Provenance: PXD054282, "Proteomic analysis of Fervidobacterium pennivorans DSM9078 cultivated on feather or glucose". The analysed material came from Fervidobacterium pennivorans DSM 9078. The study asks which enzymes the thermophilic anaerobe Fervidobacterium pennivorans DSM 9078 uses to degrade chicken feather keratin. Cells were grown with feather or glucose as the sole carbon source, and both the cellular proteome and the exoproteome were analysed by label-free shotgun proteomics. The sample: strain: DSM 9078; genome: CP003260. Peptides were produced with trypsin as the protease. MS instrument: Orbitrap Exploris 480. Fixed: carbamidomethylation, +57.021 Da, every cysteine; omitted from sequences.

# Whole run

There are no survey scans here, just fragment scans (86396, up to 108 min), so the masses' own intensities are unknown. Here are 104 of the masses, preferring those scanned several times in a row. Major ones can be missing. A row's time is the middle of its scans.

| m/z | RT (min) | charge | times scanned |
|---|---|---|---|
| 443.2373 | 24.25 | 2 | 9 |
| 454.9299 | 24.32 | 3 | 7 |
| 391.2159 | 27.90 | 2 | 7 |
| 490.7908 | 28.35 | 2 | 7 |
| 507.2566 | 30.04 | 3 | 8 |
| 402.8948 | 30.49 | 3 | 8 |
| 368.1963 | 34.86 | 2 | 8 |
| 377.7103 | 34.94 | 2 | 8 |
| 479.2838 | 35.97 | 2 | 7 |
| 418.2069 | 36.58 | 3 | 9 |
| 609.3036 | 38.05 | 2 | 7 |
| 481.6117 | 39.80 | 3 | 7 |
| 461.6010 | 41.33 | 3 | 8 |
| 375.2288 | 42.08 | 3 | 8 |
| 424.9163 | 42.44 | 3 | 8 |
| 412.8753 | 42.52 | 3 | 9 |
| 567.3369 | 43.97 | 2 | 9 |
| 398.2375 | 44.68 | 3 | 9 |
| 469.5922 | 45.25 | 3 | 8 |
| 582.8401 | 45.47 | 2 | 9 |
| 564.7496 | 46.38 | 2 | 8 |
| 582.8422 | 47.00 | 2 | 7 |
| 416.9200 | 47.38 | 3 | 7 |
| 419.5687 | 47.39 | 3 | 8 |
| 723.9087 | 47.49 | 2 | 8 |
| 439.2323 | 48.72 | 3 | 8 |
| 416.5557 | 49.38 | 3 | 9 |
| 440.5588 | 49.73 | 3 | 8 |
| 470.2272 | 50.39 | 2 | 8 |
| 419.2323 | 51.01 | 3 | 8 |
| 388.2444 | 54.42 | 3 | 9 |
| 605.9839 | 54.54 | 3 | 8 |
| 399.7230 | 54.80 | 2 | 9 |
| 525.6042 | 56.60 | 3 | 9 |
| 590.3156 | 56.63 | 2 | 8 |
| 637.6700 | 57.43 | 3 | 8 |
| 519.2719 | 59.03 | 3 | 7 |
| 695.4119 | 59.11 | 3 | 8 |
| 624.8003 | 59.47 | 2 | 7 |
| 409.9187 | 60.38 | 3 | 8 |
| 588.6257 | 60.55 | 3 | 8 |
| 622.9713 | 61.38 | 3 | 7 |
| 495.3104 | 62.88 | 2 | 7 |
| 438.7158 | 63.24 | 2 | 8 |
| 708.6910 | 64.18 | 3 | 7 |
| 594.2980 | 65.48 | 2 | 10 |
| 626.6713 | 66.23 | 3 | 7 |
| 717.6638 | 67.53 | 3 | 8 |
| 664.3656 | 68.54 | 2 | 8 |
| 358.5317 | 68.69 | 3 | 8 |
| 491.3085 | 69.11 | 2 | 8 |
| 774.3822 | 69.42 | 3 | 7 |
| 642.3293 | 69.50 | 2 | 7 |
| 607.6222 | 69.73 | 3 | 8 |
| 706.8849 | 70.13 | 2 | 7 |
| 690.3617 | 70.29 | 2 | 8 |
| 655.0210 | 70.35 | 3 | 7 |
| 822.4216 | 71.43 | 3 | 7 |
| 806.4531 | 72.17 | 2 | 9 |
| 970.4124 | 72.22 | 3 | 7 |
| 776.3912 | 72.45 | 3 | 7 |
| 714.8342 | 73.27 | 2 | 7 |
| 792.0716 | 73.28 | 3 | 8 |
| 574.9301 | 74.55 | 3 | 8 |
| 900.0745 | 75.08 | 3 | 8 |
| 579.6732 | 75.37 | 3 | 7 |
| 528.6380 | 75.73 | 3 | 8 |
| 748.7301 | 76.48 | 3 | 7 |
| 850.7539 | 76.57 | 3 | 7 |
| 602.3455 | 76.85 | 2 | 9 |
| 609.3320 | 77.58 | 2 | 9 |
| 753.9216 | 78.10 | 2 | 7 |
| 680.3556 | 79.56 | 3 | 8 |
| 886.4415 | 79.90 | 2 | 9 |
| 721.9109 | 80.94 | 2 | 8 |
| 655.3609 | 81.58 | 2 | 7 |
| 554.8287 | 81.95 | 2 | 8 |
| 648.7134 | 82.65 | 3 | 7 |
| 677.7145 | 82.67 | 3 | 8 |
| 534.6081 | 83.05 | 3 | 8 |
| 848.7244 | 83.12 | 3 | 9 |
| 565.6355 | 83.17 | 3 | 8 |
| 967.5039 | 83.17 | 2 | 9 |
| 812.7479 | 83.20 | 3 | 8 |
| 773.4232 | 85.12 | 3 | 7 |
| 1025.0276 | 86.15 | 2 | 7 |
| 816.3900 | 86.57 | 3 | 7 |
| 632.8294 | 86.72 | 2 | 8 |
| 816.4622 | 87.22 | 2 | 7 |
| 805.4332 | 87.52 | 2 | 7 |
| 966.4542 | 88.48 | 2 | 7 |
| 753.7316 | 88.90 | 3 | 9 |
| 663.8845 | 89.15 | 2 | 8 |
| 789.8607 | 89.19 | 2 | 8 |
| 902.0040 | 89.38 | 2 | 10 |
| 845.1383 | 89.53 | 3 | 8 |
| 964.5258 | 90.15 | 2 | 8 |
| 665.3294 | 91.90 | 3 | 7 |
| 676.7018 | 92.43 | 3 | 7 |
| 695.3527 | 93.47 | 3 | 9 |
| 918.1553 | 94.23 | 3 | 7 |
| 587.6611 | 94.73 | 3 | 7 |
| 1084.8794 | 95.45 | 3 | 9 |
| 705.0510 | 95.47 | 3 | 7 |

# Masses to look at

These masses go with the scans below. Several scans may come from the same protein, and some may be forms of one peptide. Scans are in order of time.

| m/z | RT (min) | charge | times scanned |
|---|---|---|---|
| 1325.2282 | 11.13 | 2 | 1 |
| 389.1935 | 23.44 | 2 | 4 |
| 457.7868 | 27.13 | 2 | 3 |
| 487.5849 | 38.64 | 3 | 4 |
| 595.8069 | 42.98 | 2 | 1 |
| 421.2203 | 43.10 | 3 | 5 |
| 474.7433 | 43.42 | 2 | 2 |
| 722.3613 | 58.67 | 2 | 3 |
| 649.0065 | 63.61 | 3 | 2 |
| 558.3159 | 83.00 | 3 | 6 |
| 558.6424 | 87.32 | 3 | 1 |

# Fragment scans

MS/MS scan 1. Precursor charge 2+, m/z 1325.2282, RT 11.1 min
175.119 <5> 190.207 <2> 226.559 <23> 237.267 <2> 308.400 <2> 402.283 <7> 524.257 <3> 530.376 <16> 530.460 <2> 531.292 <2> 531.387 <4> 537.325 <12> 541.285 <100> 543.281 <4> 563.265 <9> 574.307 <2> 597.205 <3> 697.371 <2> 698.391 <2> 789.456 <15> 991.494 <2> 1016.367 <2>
Call: no reliable match

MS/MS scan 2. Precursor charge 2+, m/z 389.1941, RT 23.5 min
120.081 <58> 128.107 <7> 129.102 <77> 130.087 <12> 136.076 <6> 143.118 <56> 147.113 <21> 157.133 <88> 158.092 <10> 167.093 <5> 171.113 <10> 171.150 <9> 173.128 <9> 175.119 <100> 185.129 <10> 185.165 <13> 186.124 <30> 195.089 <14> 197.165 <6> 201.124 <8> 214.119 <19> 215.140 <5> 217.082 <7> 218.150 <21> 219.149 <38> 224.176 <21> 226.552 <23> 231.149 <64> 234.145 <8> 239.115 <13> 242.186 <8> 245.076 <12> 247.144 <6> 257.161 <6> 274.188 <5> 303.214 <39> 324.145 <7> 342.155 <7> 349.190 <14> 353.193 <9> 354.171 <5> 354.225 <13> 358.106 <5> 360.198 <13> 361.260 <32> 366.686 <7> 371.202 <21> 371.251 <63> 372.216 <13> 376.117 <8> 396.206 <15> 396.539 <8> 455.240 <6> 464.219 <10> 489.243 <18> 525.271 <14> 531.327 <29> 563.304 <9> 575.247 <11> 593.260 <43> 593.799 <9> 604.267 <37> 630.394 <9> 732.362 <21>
Call: AIEDMAK - 99%
Interpreted peaks: y1 147.113 | y2 218.150 | y3 349.190 | y4 464.219 | y5 593.260 | b2 185.129 | y1-H2O 129.102 | y1-NH3 130.087 | y2-NH3 201.124 | y5-H2O 575.247 | a2 157.133

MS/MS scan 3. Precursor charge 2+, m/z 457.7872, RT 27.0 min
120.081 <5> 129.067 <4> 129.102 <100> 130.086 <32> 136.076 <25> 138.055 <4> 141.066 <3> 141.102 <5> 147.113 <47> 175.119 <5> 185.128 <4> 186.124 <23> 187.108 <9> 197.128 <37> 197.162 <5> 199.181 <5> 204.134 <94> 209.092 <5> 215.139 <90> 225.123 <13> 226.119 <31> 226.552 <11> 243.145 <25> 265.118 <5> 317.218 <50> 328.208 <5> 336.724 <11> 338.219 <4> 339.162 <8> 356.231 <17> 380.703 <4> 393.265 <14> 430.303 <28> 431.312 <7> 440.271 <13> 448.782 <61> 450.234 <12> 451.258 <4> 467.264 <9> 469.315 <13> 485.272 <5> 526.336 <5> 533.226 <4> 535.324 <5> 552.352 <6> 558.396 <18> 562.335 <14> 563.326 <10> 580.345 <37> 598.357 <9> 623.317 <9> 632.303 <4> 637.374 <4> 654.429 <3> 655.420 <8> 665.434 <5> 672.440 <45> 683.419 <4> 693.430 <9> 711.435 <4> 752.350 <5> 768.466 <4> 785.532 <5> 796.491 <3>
Call: ELNKILGK - 99%
Interpreted peaks: y1 147.113 | y2 204.134 | y3 317.218 | y4 430.303 | y5 558.396 | y6 672.440 | y6++ 336.724 | y7++ 393.265 | b4 485.272 | b5 598.357 | b6 711.435 | b7 768.466 | y1-H2O 129.102 | y1-NH3 130.086 | y2-H2O 186.124 | y2-NH3 187.108 | y6-NH3 655.420 | y6-NH3++ 328.208 | b2-H2O 225.123 | b4-H2O 467.264 | b5-H2O 580.345 | b6-H2O 693.430 | a2 215.139 | prec-H2O++ 448.782 | int. NK 243.145 | int. LNK 356.231 | int. LNKI 469.315

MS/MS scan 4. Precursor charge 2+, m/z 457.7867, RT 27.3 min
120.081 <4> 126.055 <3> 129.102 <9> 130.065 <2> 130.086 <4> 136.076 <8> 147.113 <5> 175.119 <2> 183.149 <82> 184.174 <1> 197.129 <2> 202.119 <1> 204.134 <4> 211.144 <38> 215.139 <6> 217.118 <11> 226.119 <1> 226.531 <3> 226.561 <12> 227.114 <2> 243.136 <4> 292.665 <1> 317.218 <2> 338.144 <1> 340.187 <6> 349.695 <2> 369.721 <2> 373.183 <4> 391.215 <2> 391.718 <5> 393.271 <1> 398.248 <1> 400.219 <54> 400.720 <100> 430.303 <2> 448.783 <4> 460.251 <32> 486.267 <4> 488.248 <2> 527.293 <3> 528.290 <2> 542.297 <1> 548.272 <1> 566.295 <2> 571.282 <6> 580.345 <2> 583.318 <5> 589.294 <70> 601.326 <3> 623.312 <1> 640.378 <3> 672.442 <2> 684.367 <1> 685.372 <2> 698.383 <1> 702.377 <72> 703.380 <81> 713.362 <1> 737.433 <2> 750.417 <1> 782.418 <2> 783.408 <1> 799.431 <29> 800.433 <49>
Same precursor as scan 3 and at about the same time. The peaks in common include scan 3's y1, y2, y3, y4, y6 and y7++.
Call: ELNKILGK - 90%
Interpreted peaks: y1 147.113 | y2 204.134 | y3 317.218 | y4 430.303 | y6 672.442 | y7++ 393.271 | b2 243.136 | y1-H2O 129.102 | y1-NH3 130.086 | b5-H2O 580.345 | a2 215.139 | prec-H2O++ 448.783

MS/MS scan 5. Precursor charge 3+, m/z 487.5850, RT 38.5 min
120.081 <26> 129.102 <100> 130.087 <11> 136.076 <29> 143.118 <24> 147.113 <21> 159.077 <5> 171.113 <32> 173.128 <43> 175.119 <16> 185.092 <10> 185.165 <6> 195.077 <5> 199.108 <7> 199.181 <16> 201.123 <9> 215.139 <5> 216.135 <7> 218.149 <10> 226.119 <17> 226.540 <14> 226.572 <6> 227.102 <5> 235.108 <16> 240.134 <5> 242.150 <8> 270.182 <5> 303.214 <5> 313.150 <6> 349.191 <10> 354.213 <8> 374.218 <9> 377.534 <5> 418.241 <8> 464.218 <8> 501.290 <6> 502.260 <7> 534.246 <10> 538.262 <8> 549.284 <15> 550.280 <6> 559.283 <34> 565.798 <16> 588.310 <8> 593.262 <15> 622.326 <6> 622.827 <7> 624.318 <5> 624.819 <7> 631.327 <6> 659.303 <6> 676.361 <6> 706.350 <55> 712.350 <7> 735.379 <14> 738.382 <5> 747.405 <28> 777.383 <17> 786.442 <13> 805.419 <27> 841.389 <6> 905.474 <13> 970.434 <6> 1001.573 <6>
Against scan 2, the neutral mass is about 683.36 Da heavier. Recurring here: scan 2's y1, y2, y3, y4 and y5.
Call: QTTPQKAIEDMAK - 99%
Interpreted peaks: y1 147.113 | y2 218.149 | y3 349.191 | y4 464.218 | y5 593.262 | y6 706.350 | y7 777.383 | y8 905.474 | y10++ 565.798 | y10+++ 377.534 | y1-H2O 129.102 | y1-NH3 130.087 | y2-NH3 201.123 | b3-H2O 313.150 | b5-H2O 538.262 | b7-NH3 738.382 | int. PQK 354.213
Probably mixed in: DFKPEEYMDRK (3+), giving y2 303.214 | y3 418.241 | y4 549.284 | y5 712.350 | y6 841.389 | y7 970.434

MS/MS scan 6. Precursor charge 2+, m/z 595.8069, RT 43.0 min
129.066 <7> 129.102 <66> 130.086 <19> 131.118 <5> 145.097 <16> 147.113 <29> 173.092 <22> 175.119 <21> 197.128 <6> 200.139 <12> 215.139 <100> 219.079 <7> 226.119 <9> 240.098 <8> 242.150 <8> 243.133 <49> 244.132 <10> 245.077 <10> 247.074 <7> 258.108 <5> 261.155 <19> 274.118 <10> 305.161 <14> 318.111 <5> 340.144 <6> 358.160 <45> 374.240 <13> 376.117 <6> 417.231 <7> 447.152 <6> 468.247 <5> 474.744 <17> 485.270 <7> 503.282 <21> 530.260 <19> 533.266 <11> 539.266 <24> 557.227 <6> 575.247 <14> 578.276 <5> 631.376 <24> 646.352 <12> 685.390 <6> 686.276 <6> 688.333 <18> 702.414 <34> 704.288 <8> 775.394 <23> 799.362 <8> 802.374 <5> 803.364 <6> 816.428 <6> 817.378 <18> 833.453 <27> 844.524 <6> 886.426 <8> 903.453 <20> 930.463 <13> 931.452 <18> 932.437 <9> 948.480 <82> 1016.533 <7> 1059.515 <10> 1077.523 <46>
Call: IEDMAKELNK - 99%
Interpreted peaks: y1 147.113 | y2 261.155 | y3 374.240 | y4 503.282 | y5 631.376 | y6 702.414 | y7 833.453 | y7++ 417.231 | y8 948.480 | y8++ 474.744 | y9 1077.523 | y9++ 539.266 | b2 243.133 | b3 358.160 | b6 688.333 | b7 817.378 | b8 930.463 | y1-H2O 129.102 | y1-NH3 130.086 | y4-H2O 485.270 | y6-NH3 685.390 | y7-NH3 816.428 | y8-NH3 931.452 | y9-H2O 1059.515 | y9-H2O++ 530.260 | b7-H2O 799.362 | a2 215.139 | int. AK 200.139 | int. DM-CO 219.079 | int. ED 245.077 | int. DM 247.074 | int. DMA 318.111 | int. EDM 376.117 | int. EDMA 447.152

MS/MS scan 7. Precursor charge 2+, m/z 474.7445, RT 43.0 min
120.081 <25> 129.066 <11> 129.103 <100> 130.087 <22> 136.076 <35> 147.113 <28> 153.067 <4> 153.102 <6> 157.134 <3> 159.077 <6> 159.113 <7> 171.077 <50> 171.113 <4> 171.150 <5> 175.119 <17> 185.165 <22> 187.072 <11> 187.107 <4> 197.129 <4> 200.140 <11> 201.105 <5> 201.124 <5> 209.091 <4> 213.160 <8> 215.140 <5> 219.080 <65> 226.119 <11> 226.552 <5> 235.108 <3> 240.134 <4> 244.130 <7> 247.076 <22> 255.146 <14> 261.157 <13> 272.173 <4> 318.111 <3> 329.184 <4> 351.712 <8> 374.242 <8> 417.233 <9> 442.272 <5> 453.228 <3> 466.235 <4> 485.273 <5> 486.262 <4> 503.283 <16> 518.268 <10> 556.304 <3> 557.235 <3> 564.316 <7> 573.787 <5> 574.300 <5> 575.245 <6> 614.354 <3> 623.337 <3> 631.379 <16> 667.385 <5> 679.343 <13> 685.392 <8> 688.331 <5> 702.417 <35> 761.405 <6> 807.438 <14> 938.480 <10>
Against scan 6, the neutral mass is about 242.12 Da lighter. The peaks in common include scan 6's y1, y2, y3, y4, y5, y6 and y7++. Shifted by that mass: scan 6's b7 to 575.245 (b5 here), b8 to 688.331 (b6 here).
Call: DMAKELNK - 99%
Interpreted peaks: y1 147.113 | y2 261.157 | y3 374.242 | y4 503.283 | y5 631.379 | y6 702.417 | y6++ 351.712 | y7++ 417.233 | b2 247.076 | b3 318.111 | b5 575.245 | b6 688.331 | y1-H2O 129.103 | y1-NH3 130.087 | y2-NH3 244.130 | y4-H2O 485.273 | y4-NH3 486.262 | y5-NH3 614.354 | y6-NH3 685.392 | b5-H2O 557.235 | a2 219.080 | prec-NH3++ 466.235 | int. AKE 329.184

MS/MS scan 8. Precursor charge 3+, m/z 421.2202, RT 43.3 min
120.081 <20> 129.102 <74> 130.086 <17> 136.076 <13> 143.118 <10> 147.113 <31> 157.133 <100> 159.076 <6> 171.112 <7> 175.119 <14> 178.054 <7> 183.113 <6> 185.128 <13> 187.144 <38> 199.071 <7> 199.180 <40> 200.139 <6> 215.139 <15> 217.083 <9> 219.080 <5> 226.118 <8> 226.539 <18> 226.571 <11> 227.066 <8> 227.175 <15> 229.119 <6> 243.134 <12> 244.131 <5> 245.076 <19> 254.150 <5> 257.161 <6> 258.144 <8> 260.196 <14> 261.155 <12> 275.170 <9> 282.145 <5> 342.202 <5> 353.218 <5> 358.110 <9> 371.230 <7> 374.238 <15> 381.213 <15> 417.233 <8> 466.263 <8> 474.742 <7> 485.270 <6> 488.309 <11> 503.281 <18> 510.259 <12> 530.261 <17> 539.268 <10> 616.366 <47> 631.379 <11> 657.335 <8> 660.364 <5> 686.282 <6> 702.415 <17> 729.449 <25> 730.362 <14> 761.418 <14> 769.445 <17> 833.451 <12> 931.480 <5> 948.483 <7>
Relative to scan 6, this peptide measures about 71.04 Da heavier. The peaks in common include that scan's y4, y5, y6, y7, y7++, y8, y8++ and y9++.
Call: AIEDMAKELNK - 99%
Interpreted peaks: y1 147.113 | y2 261.155 | y3 374.238 | y4 503.281 | y5 631.379 | y6 702.415 | y7 833.451 | y7++ 417.233 | y8 948.483 | y8++ 474.742 | y9++ 539.268 | b2 185.128 | y1-H2O 129.102 | y1-NH3 130.086 | y2-NH3 244.131 | y4-H2O 485.270 | y9-H2O++ 530.261 | a2 157.133 | int. KEL-H2O 353.218 | int. KEL 371.230

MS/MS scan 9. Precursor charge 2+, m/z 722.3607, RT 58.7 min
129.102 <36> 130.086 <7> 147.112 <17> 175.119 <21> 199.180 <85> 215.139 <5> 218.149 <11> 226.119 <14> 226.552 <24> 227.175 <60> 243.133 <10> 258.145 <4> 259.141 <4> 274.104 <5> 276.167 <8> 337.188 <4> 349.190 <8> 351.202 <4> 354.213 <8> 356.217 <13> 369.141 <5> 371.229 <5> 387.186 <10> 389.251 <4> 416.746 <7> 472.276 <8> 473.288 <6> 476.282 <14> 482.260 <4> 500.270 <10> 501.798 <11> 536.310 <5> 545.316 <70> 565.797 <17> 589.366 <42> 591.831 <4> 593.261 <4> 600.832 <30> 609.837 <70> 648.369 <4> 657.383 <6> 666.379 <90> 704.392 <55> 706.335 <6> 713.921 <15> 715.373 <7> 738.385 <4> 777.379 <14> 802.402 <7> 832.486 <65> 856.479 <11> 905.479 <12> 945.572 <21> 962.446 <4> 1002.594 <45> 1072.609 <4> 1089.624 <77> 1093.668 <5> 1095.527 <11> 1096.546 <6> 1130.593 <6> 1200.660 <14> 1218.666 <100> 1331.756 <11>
Compared with scan 5, this peptide measures about 17.03 Da lighter. Shared peaks include scan 5's y1, y2, y3, y5, y6, y7, y8 and y10++.
Call: (pyro)-QTTPQKAIEDMAK - 90%
Interpreted peaks: y1 147.112 | y2 218.149 | y3 349.190 | y5 593.261 | y6 706.335 | y7 777.379 | y8 905.479 | y10 1130.593 | y10++ 565.797 | b7 738.385 | b10 1095.527 | y1-H2O 129.102 | y1-NH3 130.086

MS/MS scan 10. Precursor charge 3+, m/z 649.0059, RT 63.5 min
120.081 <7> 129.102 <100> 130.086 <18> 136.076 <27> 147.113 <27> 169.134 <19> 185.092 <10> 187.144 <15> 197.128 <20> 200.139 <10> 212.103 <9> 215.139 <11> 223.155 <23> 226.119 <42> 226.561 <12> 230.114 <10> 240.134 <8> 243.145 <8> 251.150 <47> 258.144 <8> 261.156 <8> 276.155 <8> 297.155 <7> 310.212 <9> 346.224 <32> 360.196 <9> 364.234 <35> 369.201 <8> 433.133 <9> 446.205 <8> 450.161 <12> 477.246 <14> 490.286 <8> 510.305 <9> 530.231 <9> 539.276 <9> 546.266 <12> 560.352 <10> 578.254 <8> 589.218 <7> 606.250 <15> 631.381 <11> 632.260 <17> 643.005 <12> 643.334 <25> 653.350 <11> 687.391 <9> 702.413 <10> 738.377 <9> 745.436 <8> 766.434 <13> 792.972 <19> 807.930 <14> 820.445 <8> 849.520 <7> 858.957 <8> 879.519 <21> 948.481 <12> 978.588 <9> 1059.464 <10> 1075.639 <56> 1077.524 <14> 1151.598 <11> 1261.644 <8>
Relative to scan 5, the neutral mass is about 484.26 Da heavier. Shared peaks include scan 5's y1. Shifted by that mass, divided by the ion's charge: that scan's y2 to 702.413 (y6 here), y4 to 948.481 (y8 here), y5 to 1077.524 (y9 here), y7 to 1261.644 (y11 here), y10++ to 807.930 (y14++ here).
Call: QTTPQKAIEDMAKELNK - 99%
Interpreted peaks: y1 147.113 | y2 261.156 | y5 631.381 | y6 702.413 | y8 948.481 | y9 1077.524 | y11 1261.644 | y14++ 807.930 | b2 230.114 | y1-H2O 129.102 | y1-NH3 130.086 | y2-H2O 243.145 | b2-H2O 212.103 | b7-NH3 738.377 | b7-H2O++ 369.201 | prec-H2O+++ 643.005 | prec-NH3+++ 643.334 | int. DMAK 446.205

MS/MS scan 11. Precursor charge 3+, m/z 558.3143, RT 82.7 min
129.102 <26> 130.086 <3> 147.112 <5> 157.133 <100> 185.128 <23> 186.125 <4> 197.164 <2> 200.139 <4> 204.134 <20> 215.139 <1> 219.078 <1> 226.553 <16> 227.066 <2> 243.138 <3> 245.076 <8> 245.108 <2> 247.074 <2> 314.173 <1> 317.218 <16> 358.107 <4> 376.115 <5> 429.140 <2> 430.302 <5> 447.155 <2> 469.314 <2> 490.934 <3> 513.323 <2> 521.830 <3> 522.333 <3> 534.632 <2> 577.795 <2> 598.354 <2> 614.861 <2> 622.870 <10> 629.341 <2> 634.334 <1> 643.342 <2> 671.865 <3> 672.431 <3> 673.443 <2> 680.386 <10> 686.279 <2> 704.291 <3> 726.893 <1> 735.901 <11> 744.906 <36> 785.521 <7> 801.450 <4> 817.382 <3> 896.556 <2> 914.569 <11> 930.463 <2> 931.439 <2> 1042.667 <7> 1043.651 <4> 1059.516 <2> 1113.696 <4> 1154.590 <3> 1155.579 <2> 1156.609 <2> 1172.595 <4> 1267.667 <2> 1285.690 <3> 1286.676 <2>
Relative to scan 8, the neutral mass is about 411.28 Da heavier. The peaks in common include that scan's b2 and y1. Moved by the same mass: that scan's y2 to 672.431 (y6 here), y3 to 785.521 (y7 here), y4 to 914.569 (y8 here), y5 to 1042.667 (y9 here), y6 to 1113.696 (y10 here).
Call: AIEDMAKELNKILGK - 99%
Interpreted peaks: y1 147.112 | y2 204.134 | y3 317.218 | y4 430.302 | y6 672.431 | y7 785.521 | y8 914.569 | y9 1042.667 | y9++ 521.830 | y10 1113.696 | y11++ 622.870 | y12++ 680.386 | y13++ 744.906 | y14++ 801.450 | y14+++ 534.632 | b2 185.128 | b3 314.173 | y1-H2O 129.102 | y1-NH3 130.086 | y2-H2O 186.125 | y8-H2O 896.556 | y9-NH3++ 513.323 | y12-NH3++ 671.865 | y13-H2O++ 735.901 | b13-NH3++ 726.893 | a2 157.133 | int. AK 200.139 | int. DM-CO 219.078 | int. ED-H2O 227.066 | int. ED 245.076 | int. DM 247.074 | int. EDM-H2O 358.107 | int. EDM 376.115 | int. EDMA 447.155 | int. LNKI 469.314 | y9++ isotope 522.333

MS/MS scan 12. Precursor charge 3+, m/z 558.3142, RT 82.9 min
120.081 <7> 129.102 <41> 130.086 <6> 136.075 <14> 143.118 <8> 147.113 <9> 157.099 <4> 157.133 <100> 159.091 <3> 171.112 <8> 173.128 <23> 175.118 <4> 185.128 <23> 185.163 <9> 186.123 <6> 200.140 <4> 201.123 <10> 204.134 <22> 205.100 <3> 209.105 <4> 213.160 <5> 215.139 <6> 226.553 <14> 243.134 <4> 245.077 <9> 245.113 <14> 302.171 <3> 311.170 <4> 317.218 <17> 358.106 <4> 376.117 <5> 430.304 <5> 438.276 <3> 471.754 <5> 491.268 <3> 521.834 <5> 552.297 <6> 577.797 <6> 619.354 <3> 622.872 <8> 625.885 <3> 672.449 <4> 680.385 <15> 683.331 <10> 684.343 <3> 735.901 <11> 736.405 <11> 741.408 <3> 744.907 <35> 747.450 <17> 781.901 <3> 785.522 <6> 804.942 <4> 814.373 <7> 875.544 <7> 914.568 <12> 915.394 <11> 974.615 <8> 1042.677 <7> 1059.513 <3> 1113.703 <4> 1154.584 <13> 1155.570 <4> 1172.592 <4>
Same precursor as scan 11 and at about the same time. The peaks in common include scan 11's y4, y7, y8, y9++, y10, y11++, y12++ and y13++.
Call: AIEDMAKELNKILGK - 99%
Interpreted peaks: y1 147.113 | y2 204.134 | y3 317.218 | y4 430.304 | y7 785.522 | y8 914.568 | y9++ 521.834 | y10 1113.703 | y11++ 622.872 | y12++ 680.385 | y13++ 744.907 | b2 185.128 | y1-H2O 129.102 | y1-NH3 130.086 | y2-H2O 186.123 | y13-H2O++ 735.901 | a2 157.133 | int. LG-CO 143.118 | int. LG 171.112 | int. AK 200.140 | int. IE-CO 215.139 | int. IE 243.134 | int. ED 245.077 | int. EDM-H2O 358.106 | int. EDM 376.117 | y13-H2O++ isotope 736.405

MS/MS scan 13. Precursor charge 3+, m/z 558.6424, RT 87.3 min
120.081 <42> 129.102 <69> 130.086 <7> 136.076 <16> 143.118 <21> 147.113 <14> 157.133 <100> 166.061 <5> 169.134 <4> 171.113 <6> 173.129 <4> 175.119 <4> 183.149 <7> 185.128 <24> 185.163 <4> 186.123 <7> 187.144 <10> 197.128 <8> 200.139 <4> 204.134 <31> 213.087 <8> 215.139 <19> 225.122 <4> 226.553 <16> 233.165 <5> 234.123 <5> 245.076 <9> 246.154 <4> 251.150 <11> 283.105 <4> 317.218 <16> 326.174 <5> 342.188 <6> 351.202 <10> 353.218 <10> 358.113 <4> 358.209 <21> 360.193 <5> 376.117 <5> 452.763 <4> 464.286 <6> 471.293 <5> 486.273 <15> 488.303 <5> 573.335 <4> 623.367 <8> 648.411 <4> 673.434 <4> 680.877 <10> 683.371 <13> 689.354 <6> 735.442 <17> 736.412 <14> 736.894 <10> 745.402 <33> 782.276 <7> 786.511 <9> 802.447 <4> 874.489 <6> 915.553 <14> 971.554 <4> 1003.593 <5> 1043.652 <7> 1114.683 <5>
Compared with scan 11, this peptide measures about 0.98 Da heavier. Recurring here: scan 11's b2, y1, y2 and y3. Moved by the same mass, divided by the ion's charge: that scan's y7 to 786.511, y8 to 915.553, y9 to 1043.652, y10 to 1114.683, y11++ to 623.367.
Call: AIEDMAKELN(deam)KILGK - 95%
Interpreted peaks: y1 147.113 | y2 204.134 | y3 317.218 | y7 786.511 | y8 915.553 | y9 1043.652 | y10 1114.683 | y11++ 623.367 | y12++ 680.877 | y13++ 745.402 | b2 185.128 | y1-H2O 129.102 | y1-NH3 130.086 | y2-H2O 186.123 | y13-NH3++ 736.894 | a2 157.133 | int. EDM 376.117

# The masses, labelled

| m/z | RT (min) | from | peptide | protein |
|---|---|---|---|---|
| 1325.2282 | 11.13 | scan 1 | unlabelled | - |
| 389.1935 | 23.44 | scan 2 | AIEDMAK | Carbohydrate ABC transporter substrate-binding protein, CUT1 family (H9UAU9) |
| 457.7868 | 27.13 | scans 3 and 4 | ELNKILGK | Carbohydrate ABC transporter substrate-binding protein, CUT1 family (H9UAU9) |
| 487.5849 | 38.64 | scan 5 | QTTPQKAIEDMAK | Carbohydrate ABC transporter substrate-binding protein, CUT1 family (H9UAU9) |
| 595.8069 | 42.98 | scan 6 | IEDMAKELNK | Carbohydrate ABC transporter substrate-binding protein, CUT1 family (H9UAU9) |
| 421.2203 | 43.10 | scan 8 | AIEDMAKELNK | Carbohydrate ABC transporter substrate-binding protein, CUT1 family (H9UAU9) |
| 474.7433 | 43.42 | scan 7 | DMAKELNK | Carbohydrate ABC transporter substrate-binding protein, CUT1 family (H9UAU9) |
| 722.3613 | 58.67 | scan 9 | (pyro)-QTTPQKAIEDMAK | Carbohydrate ABC transporter substrate-binding protein, CUT1 family (H9UAU9) |
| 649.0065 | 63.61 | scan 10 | QTTPQKAIEDMAKELNK | Carbohydrate ABC transporter substrate-binding protein, CUT1 family (H9UAU9) |
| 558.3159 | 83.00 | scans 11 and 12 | AIEDMAKELNKILGK | Carbohydrate ABC transporter substrate-binding protein, CUT1 family (H9UAU9) |
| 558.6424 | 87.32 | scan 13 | AIEDMAKELN(deam)KILGK | Carbohydrate ABC transporter substrate-binding protein, CUT1 family (H9UAU9) |

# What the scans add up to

- Scans 2, 3, 4, 5, 6, 7, 8, 9, 10, 11, 12 and 13: 8 peptides of Carbohydrate ABC transporter substrate-binding protein, CUT1 family (Ferpe_0504, H9UAU9). These scans cover residues 396-416 of its 416 residues.